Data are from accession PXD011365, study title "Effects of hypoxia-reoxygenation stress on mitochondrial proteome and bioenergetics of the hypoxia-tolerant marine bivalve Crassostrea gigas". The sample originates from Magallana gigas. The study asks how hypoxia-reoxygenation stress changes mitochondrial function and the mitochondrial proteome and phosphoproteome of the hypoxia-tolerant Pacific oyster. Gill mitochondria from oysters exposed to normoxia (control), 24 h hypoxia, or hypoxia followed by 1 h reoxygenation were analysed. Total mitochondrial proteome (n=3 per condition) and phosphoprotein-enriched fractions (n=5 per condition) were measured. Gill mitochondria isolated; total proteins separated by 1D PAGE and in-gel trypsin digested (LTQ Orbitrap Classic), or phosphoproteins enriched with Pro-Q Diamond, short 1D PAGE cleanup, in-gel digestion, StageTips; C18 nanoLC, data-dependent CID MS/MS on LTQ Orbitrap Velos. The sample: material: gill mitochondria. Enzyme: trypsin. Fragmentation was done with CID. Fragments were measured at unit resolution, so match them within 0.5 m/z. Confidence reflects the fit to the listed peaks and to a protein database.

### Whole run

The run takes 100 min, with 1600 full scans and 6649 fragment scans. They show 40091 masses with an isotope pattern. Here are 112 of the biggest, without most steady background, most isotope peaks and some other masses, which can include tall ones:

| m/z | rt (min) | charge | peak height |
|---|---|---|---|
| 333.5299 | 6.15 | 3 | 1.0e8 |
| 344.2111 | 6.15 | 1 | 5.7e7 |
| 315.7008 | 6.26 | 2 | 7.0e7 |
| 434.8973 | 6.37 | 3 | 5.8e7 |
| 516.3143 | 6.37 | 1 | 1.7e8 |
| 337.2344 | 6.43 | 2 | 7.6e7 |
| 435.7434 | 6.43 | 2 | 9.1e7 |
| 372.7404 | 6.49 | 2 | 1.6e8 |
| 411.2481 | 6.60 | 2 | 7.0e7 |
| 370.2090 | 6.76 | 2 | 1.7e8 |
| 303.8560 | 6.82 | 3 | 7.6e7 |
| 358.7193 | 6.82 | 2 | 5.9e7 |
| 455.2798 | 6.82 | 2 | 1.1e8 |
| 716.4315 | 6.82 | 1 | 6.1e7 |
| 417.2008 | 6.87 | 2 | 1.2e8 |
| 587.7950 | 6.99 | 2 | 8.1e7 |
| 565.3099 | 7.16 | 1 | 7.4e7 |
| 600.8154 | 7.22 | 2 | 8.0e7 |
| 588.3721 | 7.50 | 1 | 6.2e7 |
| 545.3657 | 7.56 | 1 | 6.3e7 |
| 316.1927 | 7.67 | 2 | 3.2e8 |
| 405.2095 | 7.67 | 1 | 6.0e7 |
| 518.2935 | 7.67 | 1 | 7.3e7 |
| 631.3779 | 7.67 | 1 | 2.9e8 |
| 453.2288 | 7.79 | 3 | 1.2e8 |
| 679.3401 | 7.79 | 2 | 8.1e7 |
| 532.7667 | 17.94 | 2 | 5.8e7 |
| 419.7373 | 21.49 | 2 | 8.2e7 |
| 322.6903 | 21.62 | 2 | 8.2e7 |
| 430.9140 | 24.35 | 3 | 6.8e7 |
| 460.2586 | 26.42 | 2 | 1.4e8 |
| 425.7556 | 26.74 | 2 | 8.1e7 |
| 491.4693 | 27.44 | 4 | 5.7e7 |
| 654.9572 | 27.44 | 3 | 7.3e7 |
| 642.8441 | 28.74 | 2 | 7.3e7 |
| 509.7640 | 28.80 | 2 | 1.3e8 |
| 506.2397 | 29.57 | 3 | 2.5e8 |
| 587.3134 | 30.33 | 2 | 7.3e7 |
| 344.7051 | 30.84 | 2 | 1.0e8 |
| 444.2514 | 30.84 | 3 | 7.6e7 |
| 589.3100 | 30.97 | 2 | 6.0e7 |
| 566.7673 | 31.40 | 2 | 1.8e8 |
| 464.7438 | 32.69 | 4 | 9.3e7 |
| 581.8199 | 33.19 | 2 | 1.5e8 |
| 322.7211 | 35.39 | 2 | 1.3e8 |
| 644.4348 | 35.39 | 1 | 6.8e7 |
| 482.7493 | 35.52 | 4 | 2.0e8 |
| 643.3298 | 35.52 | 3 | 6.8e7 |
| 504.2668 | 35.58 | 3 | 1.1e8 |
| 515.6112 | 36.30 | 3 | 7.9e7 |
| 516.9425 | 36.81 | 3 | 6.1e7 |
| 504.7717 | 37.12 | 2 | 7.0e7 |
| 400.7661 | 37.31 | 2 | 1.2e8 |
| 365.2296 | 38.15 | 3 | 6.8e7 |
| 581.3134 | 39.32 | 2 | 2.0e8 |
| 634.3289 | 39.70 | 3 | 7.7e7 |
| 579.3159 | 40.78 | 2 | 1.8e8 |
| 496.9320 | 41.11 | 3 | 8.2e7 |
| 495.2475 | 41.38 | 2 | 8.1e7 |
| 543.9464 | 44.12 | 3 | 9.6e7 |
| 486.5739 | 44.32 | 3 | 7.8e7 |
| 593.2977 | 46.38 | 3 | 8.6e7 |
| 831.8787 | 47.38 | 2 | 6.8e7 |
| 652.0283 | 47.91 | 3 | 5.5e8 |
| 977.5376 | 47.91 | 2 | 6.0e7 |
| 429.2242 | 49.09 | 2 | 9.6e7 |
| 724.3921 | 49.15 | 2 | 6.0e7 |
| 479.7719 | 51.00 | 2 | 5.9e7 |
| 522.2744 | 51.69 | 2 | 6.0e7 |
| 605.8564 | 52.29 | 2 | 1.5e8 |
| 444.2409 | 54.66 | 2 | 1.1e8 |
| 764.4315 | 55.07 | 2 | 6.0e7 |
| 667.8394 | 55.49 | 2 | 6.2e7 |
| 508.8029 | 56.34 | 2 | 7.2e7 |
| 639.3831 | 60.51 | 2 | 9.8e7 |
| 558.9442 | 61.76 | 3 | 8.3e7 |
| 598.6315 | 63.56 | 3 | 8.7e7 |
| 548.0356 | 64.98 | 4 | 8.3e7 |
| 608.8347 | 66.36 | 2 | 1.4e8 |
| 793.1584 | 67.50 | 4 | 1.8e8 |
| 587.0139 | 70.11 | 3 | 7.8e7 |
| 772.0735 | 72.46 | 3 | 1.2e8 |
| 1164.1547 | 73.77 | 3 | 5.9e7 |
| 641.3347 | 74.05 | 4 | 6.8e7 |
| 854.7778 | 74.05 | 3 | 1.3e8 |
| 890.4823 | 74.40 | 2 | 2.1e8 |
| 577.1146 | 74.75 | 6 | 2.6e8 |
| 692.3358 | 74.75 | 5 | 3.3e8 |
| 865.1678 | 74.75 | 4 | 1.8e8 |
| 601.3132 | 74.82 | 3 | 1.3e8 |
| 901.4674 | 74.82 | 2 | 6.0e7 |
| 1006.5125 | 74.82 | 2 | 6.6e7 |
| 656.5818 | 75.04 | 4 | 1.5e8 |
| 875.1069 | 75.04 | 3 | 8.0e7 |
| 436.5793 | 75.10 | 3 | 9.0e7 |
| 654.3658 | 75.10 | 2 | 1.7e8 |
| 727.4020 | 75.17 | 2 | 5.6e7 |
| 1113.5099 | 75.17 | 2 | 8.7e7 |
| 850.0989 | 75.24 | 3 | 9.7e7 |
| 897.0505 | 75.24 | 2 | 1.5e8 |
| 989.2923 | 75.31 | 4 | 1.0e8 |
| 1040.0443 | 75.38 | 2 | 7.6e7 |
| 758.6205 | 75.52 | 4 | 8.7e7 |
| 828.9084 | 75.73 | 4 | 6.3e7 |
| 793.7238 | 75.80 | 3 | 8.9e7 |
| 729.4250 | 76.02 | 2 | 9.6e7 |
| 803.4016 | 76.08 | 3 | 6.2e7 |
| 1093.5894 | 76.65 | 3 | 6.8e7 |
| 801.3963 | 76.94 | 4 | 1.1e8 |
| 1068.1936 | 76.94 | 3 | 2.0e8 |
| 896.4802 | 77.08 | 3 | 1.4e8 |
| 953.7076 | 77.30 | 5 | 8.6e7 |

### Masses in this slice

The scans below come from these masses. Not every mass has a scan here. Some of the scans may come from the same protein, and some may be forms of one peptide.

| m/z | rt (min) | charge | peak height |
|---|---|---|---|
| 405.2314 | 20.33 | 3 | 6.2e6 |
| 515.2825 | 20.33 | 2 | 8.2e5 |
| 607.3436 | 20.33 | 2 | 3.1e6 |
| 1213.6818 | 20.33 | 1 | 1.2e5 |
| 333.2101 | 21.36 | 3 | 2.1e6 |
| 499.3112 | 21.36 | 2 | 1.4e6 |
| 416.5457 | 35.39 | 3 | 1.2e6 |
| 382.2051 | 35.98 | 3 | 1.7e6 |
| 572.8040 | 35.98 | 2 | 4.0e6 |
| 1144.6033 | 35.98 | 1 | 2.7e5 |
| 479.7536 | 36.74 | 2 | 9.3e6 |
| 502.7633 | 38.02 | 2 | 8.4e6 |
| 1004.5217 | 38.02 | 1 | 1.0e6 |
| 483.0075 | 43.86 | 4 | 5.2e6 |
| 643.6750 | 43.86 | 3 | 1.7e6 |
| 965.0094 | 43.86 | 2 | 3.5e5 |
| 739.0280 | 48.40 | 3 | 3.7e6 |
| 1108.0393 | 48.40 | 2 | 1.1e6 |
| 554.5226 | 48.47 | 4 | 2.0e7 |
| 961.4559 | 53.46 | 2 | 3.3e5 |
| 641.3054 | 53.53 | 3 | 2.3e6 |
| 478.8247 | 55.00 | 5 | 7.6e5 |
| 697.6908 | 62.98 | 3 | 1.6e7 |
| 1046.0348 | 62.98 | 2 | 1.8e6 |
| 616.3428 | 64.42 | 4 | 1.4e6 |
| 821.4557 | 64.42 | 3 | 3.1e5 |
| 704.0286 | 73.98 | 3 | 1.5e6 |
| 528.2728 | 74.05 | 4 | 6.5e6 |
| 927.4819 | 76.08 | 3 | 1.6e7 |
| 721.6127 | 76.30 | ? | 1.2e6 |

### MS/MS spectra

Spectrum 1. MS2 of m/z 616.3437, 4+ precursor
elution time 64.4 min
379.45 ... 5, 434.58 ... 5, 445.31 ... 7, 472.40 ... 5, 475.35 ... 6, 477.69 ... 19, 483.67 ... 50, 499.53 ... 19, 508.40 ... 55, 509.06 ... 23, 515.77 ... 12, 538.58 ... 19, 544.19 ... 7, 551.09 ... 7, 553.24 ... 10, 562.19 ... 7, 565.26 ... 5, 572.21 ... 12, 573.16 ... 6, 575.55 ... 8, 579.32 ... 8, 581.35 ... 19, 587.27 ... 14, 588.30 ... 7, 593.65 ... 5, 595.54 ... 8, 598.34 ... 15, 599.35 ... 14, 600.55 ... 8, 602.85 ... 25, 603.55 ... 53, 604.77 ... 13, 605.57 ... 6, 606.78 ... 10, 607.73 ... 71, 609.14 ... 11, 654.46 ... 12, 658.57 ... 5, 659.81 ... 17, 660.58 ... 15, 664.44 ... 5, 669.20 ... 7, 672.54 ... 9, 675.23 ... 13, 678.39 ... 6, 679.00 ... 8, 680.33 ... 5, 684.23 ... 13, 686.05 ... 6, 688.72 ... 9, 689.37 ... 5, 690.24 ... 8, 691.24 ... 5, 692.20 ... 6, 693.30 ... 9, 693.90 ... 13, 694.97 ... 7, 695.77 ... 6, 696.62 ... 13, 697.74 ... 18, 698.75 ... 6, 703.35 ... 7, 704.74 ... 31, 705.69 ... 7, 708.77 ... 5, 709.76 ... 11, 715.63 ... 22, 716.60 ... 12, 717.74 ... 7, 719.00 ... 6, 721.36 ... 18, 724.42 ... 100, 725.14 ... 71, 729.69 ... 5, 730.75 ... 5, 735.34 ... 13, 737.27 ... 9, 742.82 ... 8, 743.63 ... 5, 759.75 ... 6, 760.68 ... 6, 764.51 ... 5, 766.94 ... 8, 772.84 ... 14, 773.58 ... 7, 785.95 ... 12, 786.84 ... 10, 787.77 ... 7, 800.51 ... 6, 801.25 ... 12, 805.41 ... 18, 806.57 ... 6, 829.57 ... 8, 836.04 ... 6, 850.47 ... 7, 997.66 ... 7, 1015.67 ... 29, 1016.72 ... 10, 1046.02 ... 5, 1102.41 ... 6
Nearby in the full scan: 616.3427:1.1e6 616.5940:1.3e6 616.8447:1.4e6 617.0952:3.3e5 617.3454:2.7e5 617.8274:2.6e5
Fragment assignments:
y4: 472.40
y5: 603.55
y6: 704.74
y7: 805.41
y9: 1015.67
y9²⁺: 508.40
b3: 379.45
b9²⁺: 538.58
b10²⁺: 602.85
b11²⁺: 659.81
b12²⁺: 724.42
b12³⁺: 483.67
b14²⁺: 829.57
y9-H2O: 997.66
b7-H2O: 800.51
b12-H2O²⁺: 715.63
b15³⁺ or b5-NH3: 587.27
y6 isotope: 705.69
y7 isotope: 806.57
y9 isotope: 1016.72
Sequence: KIHPQLTAWENEPLTTMVIIK (prob. 99%)

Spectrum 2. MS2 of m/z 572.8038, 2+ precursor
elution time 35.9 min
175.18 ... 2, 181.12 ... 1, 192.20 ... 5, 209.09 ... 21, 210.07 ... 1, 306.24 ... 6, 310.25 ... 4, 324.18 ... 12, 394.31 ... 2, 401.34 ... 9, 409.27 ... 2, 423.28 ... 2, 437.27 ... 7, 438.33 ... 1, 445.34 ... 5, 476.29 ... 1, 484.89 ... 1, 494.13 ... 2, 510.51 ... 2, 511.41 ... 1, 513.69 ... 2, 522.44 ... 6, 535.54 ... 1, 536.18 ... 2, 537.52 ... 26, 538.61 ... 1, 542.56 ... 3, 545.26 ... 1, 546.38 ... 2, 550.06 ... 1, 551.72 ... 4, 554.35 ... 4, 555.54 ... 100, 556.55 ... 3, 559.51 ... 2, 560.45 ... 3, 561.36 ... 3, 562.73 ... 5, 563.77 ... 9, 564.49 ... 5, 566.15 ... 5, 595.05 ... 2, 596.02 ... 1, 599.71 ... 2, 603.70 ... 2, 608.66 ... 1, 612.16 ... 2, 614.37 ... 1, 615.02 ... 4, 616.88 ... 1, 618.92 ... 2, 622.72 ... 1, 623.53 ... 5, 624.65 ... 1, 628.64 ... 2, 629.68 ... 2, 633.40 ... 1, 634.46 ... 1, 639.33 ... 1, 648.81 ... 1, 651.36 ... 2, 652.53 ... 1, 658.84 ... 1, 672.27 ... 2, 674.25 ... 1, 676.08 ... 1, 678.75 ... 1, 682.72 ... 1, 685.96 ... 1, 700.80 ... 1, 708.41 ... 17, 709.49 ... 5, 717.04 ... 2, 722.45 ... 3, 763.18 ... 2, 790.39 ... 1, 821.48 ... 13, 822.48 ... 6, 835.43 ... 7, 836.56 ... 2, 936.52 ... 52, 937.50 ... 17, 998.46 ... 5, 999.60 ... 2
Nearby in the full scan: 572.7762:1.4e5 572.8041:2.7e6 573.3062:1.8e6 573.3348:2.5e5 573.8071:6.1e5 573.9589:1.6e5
Fragment assignments:
y2: 310.25
y3: 423.28
y4: 522.44
y5: 651.36
y6: 708.41
y7: 821.48
y8: 936.52
y9²⁺: 537.52
b2: 209.09
b3: 324.18
b4: 437.27
b5: 494.13
b7: 722.45
b8: 835.43
b9: 998.46
b3-H2O: 306.24
a4: 409.27
parent-H2O²⁺: 563.77
b4 isotope: 438.33
y5 isotope: 652.53
y6 isotope: 709.49
y7 isotope: 822.48
b8 isotope: 836.56
y8 isotope: 937.50
b9 isotope: 999.60
Sequence: AHDIGEVLYK (prob. 99%)

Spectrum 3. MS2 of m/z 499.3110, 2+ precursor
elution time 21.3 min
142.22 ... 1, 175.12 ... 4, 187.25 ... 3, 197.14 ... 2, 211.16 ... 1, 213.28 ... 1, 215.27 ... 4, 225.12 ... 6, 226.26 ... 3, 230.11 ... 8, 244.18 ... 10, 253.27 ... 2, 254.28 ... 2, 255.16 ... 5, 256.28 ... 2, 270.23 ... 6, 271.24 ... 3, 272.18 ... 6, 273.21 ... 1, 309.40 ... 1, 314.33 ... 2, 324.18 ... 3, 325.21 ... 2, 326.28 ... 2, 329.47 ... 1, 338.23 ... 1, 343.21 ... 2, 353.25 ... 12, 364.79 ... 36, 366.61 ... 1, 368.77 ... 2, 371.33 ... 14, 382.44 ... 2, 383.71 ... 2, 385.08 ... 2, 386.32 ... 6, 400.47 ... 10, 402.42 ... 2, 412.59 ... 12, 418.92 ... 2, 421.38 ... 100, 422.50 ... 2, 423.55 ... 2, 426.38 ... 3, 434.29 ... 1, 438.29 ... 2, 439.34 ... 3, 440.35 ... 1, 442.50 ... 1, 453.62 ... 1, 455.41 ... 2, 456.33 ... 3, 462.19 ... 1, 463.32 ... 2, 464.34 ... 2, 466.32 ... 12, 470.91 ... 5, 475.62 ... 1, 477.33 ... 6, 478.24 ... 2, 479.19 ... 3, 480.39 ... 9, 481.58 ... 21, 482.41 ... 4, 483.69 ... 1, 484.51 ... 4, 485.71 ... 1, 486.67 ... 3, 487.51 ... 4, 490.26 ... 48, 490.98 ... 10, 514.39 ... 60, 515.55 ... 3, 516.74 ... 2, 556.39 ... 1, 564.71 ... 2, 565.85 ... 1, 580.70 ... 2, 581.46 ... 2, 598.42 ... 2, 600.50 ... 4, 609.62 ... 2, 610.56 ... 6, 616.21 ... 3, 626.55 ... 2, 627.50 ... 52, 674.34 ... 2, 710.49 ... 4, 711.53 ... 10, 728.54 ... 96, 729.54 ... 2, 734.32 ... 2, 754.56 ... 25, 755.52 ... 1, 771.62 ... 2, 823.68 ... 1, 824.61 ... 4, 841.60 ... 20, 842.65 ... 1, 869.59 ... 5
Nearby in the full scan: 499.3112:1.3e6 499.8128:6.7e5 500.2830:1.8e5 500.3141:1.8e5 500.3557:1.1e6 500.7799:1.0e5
Fragment assignments:
y2: 244.18
y3: 400.47
y4: 514.39
y5: 627.50
y5²⁺: 314.33
y6: 728.54
y6²⁺: 364.79
y7: 841.60
y7²⁺: 421.38
y8²⁺: 470.91
b3: 270.23
b4: 371.33
b5: 484.51
b6: 598.42
b7: 754.56
y6-H2O: 710.49
y6-NH3: 711.53
y7-NH3: 824.61
y7-H2O²⁺: 412.59
b4-H2O: 353.25
b5-H2O: 466.32
parent-H2O²⁺: 490.26
y4 isotope: 515.55
y6 isotope: 729.54
b7 isotope: 755.52
y7 isotope: 842.65
Sequence: GVITLNRPK (prob. 99%)

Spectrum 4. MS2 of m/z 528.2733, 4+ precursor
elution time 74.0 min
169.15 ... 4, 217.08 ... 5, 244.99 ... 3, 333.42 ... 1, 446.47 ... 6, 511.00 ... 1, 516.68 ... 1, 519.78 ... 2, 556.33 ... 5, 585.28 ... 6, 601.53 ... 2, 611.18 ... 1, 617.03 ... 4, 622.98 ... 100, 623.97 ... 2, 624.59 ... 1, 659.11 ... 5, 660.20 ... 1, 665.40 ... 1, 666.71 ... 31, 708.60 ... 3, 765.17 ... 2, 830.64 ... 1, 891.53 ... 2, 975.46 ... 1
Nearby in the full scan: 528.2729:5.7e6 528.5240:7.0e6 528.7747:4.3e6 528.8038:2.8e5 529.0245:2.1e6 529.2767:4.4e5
Fragment assignments:
y12²⁺: 708.60
y14³⁺: 556.33
y15³⁺: 585.28
y16³⁺: 622.98
y17³⁺: 666.71
b2: 244.99
a2: 217.08
Sequence: IMLSHLVDYFPEFDGAKK (prob. 99%)

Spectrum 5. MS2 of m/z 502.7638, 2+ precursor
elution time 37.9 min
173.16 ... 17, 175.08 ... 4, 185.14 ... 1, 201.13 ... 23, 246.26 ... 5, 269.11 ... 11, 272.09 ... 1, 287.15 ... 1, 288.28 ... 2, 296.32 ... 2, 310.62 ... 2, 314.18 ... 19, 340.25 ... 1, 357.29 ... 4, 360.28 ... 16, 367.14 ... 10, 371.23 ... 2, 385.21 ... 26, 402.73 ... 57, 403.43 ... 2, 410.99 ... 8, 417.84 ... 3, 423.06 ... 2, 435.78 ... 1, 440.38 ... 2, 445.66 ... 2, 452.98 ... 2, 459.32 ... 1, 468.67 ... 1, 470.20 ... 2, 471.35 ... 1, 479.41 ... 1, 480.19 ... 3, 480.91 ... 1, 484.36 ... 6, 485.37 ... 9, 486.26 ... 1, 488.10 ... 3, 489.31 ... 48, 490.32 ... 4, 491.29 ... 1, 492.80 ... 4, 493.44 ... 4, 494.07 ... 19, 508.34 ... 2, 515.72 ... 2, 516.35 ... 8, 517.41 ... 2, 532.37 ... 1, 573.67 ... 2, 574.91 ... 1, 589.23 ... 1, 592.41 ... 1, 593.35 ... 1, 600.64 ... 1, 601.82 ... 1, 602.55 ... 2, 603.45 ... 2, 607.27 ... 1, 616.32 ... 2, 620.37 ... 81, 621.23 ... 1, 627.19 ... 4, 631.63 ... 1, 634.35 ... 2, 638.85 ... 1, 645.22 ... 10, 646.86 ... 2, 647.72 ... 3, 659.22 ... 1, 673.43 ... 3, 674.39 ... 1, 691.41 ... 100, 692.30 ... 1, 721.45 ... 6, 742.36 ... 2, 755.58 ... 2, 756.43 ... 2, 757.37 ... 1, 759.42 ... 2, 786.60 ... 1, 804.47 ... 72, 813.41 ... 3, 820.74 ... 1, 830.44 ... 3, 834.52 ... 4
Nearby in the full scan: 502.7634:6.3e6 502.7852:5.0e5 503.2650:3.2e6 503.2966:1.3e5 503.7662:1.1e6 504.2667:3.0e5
Fragment assignments:
y1: 175.08
y2: 246.26
y3: 360.28
y4: 489.31
y5: 620.37
y6: 691.41
y7: 804.47
y7²⁺: 402.73
b2: 201.13
b3: 314.18
b4: 385.21
b5: 516.35
b7: 759.42
b8: 830.44
y6-H2O: 673.43
b7-NH3: 742.36
b8-NH3: 813.41
a2: 173.16
a4: 357.29
parent-H2O²⁺: 494.07
y4 isotope: 490.32
b5 isotope: 517.41
y5 isotope: 621.23
y6 isotope: 692.30
Sequence: SLLAMENAR (prob. 99%)

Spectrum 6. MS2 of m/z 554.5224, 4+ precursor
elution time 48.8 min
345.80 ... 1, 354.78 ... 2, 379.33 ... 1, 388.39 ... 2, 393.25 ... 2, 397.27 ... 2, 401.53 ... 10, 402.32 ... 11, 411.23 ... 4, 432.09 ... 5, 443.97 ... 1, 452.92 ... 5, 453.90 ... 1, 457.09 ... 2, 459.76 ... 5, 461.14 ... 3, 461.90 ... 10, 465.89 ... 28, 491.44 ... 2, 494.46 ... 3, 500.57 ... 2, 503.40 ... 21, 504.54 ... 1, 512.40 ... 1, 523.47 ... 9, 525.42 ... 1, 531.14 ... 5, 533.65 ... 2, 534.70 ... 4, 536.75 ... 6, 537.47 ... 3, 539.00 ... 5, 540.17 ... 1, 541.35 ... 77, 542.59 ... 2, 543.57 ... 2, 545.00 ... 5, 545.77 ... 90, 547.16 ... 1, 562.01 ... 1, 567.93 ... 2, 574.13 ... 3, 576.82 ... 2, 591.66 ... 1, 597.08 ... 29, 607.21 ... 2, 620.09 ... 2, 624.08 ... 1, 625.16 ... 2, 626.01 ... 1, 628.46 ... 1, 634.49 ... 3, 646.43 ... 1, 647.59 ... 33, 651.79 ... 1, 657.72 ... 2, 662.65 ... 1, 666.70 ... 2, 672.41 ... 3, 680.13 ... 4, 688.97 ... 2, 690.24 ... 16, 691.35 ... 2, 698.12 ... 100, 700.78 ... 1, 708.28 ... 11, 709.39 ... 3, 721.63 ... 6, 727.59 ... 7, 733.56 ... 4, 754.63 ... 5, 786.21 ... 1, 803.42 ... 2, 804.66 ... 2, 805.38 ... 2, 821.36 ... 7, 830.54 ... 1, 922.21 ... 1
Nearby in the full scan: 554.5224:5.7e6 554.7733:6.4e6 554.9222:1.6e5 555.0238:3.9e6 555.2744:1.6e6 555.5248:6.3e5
Fragment assignments:
y7²⁺: 401.53
y9²⁺: 523.47
y10²⁺: 597.08
y11²⁺: 647.59
y12²⁺: 698.12
y13²⁺: 754.63
b6: 708.28
b7: 821.36
b8²⁺: 461.90
b4-NH3: 461.14
b6-H2O: 690.24
b7-H2O: 803.42
y8²⁺ or y12³⁺: 465.89
b9-H2O²⁺ or y13³⁺: 503.40
b6-H2O isotope: 691.35
b6 isotope: 709.39
Sequence: QADYETITTFDEPHVHAIK (prob. 99%)

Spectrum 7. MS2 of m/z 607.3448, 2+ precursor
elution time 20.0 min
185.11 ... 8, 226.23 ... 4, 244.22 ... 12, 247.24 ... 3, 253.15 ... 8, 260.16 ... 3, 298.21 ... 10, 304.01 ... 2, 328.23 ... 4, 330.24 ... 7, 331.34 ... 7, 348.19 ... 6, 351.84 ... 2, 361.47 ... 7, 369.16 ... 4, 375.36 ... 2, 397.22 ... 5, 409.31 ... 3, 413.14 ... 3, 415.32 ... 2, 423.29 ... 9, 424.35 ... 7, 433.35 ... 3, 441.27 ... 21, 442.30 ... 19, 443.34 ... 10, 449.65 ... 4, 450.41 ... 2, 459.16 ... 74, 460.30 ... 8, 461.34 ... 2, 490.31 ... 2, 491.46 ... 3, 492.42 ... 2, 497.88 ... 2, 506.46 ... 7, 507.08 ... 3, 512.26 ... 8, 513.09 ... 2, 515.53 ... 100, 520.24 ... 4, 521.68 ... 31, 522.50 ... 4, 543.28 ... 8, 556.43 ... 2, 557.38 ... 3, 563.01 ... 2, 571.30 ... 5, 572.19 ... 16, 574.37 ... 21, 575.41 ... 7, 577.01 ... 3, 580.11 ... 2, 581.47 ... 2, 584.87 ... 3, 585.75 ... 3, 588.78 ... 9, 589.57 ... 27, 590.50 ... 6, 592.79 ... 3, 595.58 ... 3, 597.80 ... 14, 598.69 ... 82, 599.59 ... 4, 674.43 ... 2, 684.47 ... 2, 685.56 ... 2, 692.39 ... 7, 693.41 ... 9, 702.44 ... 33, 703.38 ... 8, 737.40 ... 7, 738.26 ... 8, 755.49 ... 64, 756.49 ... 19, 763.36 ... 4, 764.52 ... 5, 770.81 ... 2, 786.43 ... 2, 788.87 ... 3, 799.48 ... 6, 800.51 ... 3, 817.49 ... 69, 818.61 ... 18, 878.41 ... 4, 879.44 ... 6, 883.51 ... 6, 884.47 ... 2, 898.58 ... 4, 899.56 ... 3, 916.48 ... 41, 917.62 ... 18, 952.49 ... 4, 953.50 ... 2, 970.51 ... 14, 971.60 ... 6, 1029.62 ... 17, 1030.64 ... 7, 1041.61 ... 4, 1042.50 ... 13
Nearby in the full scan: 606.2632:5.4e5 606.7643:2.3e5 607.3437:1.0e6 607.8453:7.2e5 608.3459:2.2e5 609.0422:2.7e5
Fragment assignments:
y2: 244.22
y4: 459.16
y5: 574.37
y6: 702.44
y7: 817.49
y8: 916.48
y9: 1029.62
y9²⁺: 515.53
y10²⁺: 572.19
b2: 185.11
b3: 298.21
b5: 512.26
b7: 755.49
b8: 883.51
b9: 970.51
y2-H2O: 226.23
y4-H2O: 441.27
y7-H2O: 799.48
y8-H2O: 898.58
b7-H2O: 737.40
b9-H2O: 952.49
parent-H2O²⁺: 598.69
y4 isotope: 460.30
b5 isotope: 513.09
y5 isotope: 575.41
y6 isotope: 703.38
b7 isotope: 756.49
y7 isotope: 818.61
b8 isotope: 884.47
y8 isotope: 917.62
b9 isotope: 971.60
y9 isotope: 1030.64
Sequence: ALLVDKDQSPK (prob. 99%)

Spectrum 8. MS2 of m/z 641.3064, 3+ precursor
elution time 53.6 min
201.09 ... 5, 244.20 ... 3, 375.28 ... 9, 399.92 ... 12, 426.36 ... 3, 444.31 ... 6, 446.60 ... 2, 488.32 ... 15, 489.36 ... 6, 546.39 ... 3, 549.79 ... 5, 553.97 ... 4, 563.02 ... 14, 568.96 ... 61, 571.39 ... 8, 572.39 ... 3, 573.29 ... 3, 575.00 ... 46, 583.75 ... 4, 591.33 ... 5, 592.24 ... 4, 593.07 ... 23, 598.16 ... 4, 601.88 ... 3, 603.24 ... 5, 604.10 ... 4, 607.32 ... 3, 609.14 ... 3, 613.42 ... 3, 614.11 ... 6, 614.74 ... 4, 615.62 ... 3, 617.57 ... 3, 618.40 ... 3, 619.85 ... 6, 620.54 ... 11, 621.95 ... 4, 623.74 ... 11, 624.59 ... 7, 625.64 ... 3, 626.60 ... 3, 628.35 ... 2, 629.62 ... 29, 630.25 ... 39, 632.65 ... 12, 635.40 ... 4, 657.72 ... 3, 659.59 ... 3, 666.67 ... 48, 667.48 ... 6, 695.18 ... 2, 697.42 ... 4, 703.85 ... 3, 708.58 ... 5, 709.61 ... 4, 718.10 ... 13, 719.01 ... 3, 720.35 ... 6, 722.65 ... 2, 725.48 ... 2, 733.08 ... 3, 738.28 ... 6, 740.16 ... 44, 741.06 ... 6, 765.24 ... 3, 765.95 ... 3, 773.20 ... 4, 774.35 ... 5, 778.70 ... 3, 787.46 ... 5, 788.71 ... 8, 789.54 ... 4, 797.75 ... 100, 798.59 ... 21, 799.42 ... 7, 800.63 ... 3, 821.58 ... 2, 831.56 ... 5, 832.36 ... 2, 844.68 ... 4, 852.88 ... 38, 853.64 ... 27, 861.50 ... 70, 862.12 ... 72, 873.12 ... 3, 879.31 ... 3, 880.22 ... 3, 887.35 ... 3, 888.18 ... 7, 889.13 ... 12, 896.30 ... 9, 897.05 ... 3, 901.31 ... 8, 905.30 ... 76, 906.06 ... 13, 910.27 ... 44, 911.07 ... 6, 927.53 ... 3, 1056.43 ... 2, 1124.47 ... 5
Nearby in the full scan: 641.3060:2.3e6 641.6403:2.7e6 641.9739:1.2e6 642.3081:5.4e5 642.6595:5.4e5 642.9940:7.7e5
Fragment assignments:
y3: 375.28
y4: 488.32
y6²⁺: 399.92
y7: 927.53
y8: 1056.43
y9²⁺: 593.07
y10²⁺: 666.67
y11²⁺: 740.16
y12²⁺: 797.75
y13²⁺: 861.50
y13³⁺: 575.00
y14²⁺: 905.30
b2: 201.09
b4: 444.31
b5: 591.33
b6: 738.28
b9: 1124.47
b9²⁺: 563.02
b11²⁺: 718.10
y12-H2O²⁺: 788.71
y14-H2O²⁺ or y14-NH3²⁺: 896.30
y4 isotope: 489.36
Sequence: LSQDFFKEEYM(ox)LNNK (prob. 99%)

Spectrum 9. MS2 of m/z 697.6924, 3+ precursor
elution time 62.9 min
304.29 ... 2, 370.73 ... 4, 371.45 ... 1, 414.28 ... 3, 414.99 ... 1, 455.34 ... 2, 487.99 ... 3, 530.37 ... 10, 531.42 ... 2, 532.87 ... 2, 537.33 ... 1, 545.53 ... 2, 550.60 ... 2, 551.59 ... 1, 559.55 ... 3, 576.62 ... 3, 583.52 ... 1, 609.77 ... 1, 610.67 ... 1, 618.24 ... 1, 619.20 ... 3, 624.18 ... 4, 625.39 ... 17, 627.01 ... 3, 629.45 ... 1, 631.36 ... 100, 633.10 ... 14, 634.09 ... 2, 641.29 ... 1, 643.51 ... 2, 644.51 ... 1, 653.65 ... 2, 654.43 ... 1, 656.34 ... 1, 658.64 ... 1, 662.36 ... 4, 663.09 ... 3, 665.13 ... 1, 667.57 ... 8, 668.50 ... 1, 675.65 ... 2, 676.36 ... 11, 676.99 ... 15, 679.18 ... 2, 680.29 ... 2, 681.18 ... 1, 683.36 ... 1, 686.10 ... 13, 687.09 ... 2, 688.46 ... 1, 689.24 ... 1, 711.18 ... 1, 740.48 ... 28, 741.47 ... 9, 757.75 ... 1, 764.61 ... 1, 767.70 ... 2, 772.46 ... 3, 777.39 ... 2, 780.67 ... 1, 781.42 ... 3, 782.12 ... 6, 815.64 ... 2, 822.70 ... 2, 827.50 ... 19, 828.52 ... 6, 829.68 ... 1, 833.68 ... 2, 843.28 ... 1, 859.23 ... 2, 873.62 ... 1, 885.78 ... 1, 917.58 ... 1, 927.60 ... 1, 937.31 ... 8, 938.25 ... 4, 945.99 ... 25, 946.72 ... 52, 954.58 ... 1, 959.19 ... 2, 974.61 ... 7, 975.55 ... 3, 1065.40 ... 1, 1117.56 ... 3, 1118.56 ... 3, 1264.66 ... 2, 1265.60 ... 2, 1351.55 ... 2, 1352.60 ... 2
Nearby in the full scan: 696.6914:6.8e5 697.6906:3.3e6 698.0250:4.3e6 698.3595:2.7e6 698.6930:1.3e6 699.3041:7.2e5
Fragment assignments:
y4: 530.37
y5: 643.51
y6: 740.48
y6²⁺: 370.73
y7: 827.50
y7²⁺: 414.28
y8: 974.61
y8²⁺: 487.99
y10²⁺: 662.36
y15²⁺: 945.99
y15³⁺: 631.36
b9: 1117.56
b9²⁺: 559.55
b10: 1264.66
b10²⁺: 633.10
b11: 1351.55
b11²⁺: 676.36
b13²⁺: 781.42
b16²⁺: 959.19
b11-H2O²⁺: 667.57
b13-H2O²⁺: 772.46
y4 isotope: 531.42
y5 isotope: 644.51
y6 isotope: 741.47
y7 isotope: 828.52
y8 isotope: 975.55
b10 isotope: 1265.60
b11 isotope: 1352.60
Sequence: VTPQKVDWYFSPLPEER (prob. 99%)

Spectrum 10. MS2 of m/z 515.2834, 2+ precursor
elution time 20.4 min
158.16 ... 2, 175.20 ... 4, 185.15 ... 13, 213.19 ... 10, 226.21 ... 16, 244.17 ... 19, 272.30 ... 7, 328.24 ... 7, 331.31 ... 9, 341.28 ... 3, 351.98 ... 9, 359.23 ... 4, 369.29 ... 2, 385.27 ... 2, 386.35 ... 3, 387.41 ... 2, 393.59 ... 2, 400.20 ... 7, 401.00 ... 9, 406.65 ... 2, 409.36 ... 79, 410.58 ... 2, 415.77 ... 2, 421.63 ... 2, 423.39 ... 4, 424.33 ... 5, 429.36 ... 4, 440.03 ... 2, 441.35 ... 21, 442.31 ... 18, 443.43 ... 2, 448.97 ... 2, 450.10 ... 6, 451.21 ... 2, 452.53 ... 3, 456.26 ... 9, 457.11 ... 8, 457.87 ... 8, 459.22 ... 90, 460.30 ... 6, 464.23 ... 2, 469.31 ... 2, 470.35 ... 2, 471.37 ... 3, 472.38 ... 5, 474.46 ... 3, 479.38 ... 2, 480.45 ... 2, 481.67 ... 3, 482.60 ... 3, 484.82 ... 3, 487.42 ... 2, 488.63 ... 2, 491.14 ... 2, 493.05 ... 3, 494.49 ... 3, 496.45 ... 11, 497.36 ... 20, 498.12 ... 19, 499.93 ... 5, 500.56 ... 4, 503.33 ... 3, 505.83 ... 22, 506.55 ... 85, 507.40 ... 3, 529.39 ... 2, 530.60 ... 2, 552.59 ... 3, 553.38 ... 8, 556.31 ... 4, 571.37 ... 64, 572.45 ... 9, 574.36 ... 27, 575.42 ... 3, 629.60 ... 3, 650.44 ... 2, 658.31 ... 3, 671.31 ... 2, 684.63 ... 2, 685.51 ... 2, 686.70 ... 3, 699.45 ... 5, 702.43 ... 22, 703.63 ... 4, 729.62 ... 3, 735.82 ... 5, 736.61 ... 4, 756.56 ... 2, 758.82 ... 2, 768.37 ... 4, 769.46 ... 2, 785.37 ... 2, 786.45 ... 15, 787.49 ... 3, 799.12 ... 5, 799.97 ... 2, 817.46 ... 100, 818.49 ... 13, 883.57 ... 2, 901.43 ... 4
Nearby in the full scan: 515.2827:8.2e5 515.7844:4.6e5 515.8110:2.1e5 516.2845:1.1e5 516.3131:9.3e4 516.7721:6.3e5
Against scan 7, the neutral mass is about 184.12 Da lighter. The two peak together, so the shorter may have broken off the longer in the ion source. Shared peaks include that scan's y2, y4, y5, y6 and y7. Moved by the same mass: that scan's b5 to 328.24 (b3 here), b7 to 571.37 (b5 here), b8 to 699.45 (b6 here), b9 to 786.45 (b7 here).
Fragment assignments:
y2: 244.17
y3: 331.31
y4: 459.22
y5: 574.36
y6: 702.43
y6²⁺: 351.98
y7: 817.46
y7²⁺: 409.36
b2: 213.19
b3: 328.24
b4: 456.26
b5: 571.37
b6: 699.45
b7: 786.45
b8: 883.57
y2-H2O: 226.21
y4-H2O: 441.35
y5-H2O: 556.31
b5-H2O: 553.38
b7-H2O: 768.37
a2: 185.15
parent-H2O²⁺: 506.55
y4 isotope: 460.30
b5 isotope: 572.45
y5 isotope: 575.42
y6 isotope: 703.63
b7 isotope: 787.49
y7 isotope: 818.49
Sequence: LVDKDQSPK (prob. 99%)

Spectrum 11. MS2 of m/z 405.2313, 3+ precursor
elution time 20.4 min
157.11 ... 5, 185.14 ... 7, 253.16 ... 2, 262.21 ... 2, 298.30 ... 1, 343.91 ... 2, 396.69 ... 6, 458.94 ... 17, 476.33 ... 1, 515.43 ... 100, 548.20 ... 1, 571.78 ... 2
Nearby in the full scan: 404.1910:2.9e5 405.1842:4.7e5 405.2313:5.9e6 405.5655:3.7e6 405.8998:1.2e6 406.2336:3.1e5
Fragment assignments:
y8²⁺: 458.94
y9²⁺: 515.43
b2: 185.14
a2: 157.11
Sequence: ALLVDKDQSPK (prob. 90%)

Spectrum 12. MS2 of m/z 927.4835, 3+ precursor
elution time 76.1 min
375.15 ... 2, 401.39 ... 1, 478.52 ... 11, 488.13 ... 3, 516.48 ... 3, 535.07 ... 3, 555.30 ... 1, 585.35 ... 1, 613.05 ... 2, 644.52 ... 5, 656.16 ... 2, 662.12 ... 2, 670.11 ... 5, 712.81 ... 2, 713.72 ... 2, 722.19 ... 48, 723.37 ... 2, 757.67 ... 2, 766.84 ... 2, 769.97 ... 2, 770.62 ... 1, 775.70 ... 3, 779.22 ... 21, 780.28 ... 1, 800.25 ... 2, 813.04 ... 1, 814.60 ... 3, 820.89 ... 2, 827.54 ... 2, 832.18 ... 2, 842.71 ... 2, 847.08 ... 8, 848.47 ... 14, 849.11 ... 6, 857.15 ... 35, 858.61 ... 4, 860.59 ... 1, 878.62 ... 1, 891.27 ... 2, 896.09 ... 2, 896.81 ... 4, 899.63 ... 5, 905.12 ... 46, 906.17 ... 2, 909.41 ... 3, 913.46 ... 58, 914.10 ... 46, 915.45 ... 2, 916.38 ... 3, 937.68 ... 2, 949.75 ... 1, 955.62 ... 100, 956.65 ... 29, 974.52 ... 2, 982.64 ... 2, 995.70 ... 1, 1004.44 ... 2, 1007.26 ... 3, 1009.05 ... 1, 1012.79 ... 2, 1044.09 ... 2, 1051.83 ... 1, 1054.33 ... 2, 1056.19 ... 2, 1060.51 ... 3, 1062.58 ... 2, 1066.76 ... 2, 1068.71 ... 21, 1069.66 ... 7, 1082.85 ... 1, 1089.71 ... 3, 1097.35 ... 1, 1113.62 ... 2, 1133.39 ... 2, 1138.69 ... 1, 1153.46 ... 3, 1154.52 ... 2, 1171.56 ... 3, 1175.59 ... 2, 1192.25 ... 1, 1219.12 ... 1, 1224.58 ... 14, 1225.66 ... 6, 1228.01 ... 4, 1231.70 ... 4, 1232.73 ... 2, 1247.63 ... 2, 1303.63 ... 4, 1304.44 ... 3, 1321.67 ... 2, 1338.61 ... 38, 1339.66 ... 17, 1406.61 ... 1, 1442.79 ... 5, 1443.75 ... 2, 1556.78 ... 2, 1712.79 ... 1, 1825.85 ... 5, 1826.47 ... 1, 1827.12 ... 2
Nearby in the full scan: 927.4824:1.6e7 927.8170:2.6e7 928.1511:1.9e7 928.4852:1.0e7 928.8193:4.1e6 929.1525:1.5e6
Fragment assignments:
y4: 516.48
y5: 644.52
y7: 858.61
y8: 955.62
y8²⁺: 478.52
y9: 1068.71
y9²⁺: 535.07
y10: 1231.70
y12: 1442.79
y12²⁺: 722.19
y13²⁺: 779.22
y14²⁺: 814.60
b9: 1153.46
b10: 1224.58
b11: 1338.61
b14²⁺: 857.15
b15: 1825.85
b15²⁺: 913.46
b17²⁺: 1012.79
b19²⁺: 1133.39
b22²⁺: 1303.63
y8 isotope: 956.65
y9 isotope: 1069.66
b9 isotope: 1154.52
b10 isotope: 1225.66
y10 isotope: 1232.73
b11 isotope: 1339.66
y12 isotope: 1443.75
Sequence: YYLDDVDRIANPNYLPTLQDILR (prob. 99%)

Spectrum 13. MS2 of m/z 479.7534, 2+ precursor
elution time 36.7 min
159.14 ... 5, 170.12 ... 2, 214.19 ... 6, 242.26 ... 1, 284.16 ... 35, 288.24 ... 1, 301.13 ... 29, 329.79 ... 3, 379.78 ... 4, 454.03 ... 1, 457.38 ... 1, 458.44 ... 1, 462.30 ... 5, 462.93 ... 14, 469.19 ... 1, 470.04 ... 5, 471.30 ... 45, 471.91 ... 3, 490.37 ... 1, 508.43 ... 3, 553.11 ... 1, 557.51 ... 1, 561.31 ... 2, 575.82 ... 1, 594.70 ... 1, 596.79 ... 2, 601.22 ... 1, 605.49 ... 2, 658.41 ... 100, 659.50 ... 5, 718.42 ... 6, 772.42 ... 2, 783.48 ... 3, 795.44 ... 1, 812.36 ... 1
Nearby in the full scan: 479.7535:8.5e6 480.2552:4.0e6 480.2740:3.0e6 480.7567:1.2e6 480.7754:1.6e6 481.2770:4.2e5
Fragment assignments:
y6: 658.41
y6²⁺: 329.79
b2: 301.13
b4: 469.19
b7: 812.36
b2-NH3: 284.16
y6 isotope: 659.50
Sequence: WNPATLEK (prob. 99%)

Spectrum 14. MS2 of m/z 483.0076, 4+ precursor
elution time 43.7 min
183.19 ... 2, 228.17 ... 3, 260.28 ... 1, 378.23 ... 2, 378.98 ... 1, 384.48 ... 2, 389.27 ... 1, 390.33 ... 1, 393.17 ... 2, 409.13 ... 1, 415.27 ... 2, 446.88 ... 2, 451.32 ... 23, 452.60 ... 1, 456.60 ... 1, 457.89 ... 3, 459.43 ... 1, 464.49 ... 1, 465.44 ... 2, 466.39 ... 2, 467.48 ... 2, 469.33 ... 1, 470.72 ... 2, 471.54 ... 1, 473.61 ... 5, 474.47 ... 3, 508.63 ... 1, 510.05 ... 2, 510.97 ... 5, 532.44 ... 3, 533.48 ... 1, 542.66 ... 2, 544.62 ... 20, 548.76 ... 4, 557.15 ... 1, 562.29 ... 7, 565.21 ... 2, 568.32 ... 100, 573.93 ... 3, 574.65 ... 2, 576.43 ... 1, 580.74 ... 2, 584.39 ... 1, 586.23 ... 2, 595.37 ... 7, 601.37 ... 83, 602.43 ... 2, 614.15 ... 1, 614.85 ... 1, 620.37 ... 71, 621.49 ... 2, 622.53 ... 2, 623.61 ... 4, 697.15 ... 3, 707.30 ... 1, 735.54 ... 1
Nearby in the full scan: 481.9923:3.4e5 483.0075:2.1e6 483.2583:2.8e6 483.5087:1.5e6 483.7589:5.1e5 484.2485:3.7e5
Fragment assignments:
y8²⁺: 466.39
y10²⁺: 573.93
y11²⁺: 623.61
y12²⁺: 697.15
y14³⁺: 544.62
y15³⁺: 568.32
y16³⁺: 601.37
y17³⁺: 620.37
b3: 228.17
Sequence: AGVATHFVQSDKLADLEK (prob. 99%)

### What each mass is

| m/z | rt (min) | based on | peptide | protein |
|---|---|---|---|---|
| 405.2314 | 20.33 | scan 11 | ALLVDKDQSPK | 3-hydroxyisobutyryl-CoA hydrolase, mitochondrial (A0A8W8N724) |
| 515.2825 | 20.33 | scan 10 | LVDKDQSPK | 3-hydroxyisobutyryl-CoA hydrolase, mitochondrial (A0A8W8N724) |
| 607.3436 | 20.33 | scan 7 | ALLVDKDQSPK | 3-hydroxyisobutyryl-CoA hydrolase, mitochondrial (A0A8W8N724) |
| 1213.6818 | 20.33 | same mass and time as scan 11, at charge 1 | ALLVDKDQSPK | 3-hydroxyisobutyryl-CoA hydrolase, mitochondrial (A0A8W8N724) |
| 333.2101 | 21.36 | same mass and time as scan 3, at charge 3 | GVITLNRPK | 3-hydroxyisobutyryl-CoA hydrolase, mitochondrial (A0A8W8N724) |
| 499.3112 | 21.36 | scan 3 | GVITLNRPK | 3-hydroxyisobutyryl-CoA hydrolase, mitochondrial (A0A8W8N724) |
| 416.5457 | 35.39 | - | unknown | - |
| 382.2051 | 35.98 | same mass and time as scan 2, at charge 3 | AHDIGEVLYK | 3-hydroxyisobutyryl-CoA hydrolase, mitochondrial (A0A8W8N724) |
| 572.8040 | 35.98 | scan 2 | AHDIGEVLYK | 3-hydroxyisobutyryl-CoA hydrolase, mitochondrial (A0A8W8N724) |
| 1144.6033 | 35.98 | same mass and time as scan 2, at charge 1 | AHDIGEVLYK | 3-hydroxyisobutyryl-CoA hydrolase, mitochondrial (A0A8W8N724) |
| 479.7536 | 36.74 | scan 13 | WNPATLEK | 3-hydroxyisobutyryl-CoA hydrolase, mitochondrial (A0A8W8N724) |
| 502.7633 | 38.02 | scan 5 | SLLAMENAR | 3-hydroxyisobutyryl-CoA hydrolase, mitochondrial (A0A8W8N724) |
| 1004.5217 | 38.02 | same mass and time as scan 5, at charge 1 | SLLAMENAR | 3-hydroxyisobutyryl-CoA hydrolase, mitochondrial (A0A8W8N724) |
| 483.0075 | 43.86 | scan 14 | AGVATHFVQSDKLADLEK | 3-hydroxyisobutyryl-CoA hydrolase, mitochondrial (A0A8W8N724) |
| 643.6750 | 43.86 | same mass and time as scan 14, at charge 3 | AGVATHFVQSDKLADLEK | 3-hydroxyisobutyryl-CoA hydrolase, mitochondrial (A0A8W8N724) |
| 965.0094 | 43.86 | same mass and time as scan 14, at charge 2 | AGVATHFVQSDKLADLEK | 3-hydroxyisobutyryl-CoA hydrolase, mitochondrial (A0A8W8N724) |
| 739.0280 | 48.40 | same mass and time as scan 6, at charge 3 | QADYETITTFDEPHVHAIK | Guanine nucleotide-binding protein subunit alpha (K1QAV0) |
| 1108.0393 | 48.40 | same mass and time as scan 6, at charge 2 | QADYETITTFDEPHVHAIK | Guanine nucleotide-binding protein subunit alpha (K1QAV0) |
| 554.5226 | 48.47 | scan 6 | QADYETITTFDEPHVHAIK | Guanine nucleotide-binding protein subunit alpha (K1QAV0) |
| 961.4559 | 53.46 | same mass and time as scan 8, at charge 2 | LSQDFFKEEYM(ox)LNNK | 3-hydroxyisobutyryl-CoA hydrolase, mitochondrial (A0A8W8N724) |
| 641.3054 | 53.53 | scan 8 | LSQDFFKEEYM(ox)LNNK | 3-hydroxyisobutyryl-CoA hydrolase, mitochondrial (A0A8W8N724) |
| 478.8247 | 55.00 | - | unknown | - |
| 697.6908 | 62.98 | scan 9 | VTPQKVDWYFSPLPEER | 3-hydroxyisobutyryl-CoA hydrolase, mitochondrial (A0A8W8N724) |
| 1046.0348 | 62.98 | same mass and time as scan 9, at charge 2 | VTPQKVDWYFSPLPEER | 3-hydroxyisobutyryl-CoA hydrolase, mitochondrial (A0A8W8N724) |
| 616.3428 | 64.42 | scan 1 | KIHPQLTAWENEPLTTMVIIK | 3-hydroxyisobutyryl-CoA hydrolase, mitochondrial (A0A8W8N724) |
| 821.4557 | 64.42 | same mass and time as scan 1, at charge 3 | KIHPQLTAWENEPLTTMVIIK | 3-hydroxyisobutyryl-CoA hydrolase, mitochondrial (A0A8W8N724) |
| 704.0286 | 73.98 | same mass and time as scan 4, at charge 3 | IMLSHLVDYFPEFDGAKK | Guanine nucleotide-binding protein subunit alpha (K1QAV0) |
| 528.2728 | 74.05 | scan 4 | IMLSHLVDYFPEFDGAKK | Guanine nucleotide-binding protein subunit alpha (K1QAV0) |
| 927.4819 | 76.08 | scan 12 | YYLDDVDRIANPNYLPTLQDILR | Guanine nucleotide-binding protein subunit alpha (K1QAV0) |
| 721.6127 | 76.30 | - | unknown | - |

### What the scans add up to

- Scans 1, 2, 3, 5, 7, 8, 9, 10, 11, 13 and 14: 10 peptides of 3-hydroxyisobutyryl-CoA hydrolase, mitochondrial (A0A8W8N724, Magallana gigas). These scans cover residues 91-99, 111-131, 157-171, 254-290 and 392-427 of its 431 residues.
- Scans 4, 6 and 12: 3 peptides of Guanine nucleotide-binding protein subunit alpha (CGI_10011708, K1QAV0, Magallana gigas). These scans cover residues 109-127, 153-175 and 277-294 of its 353 residues.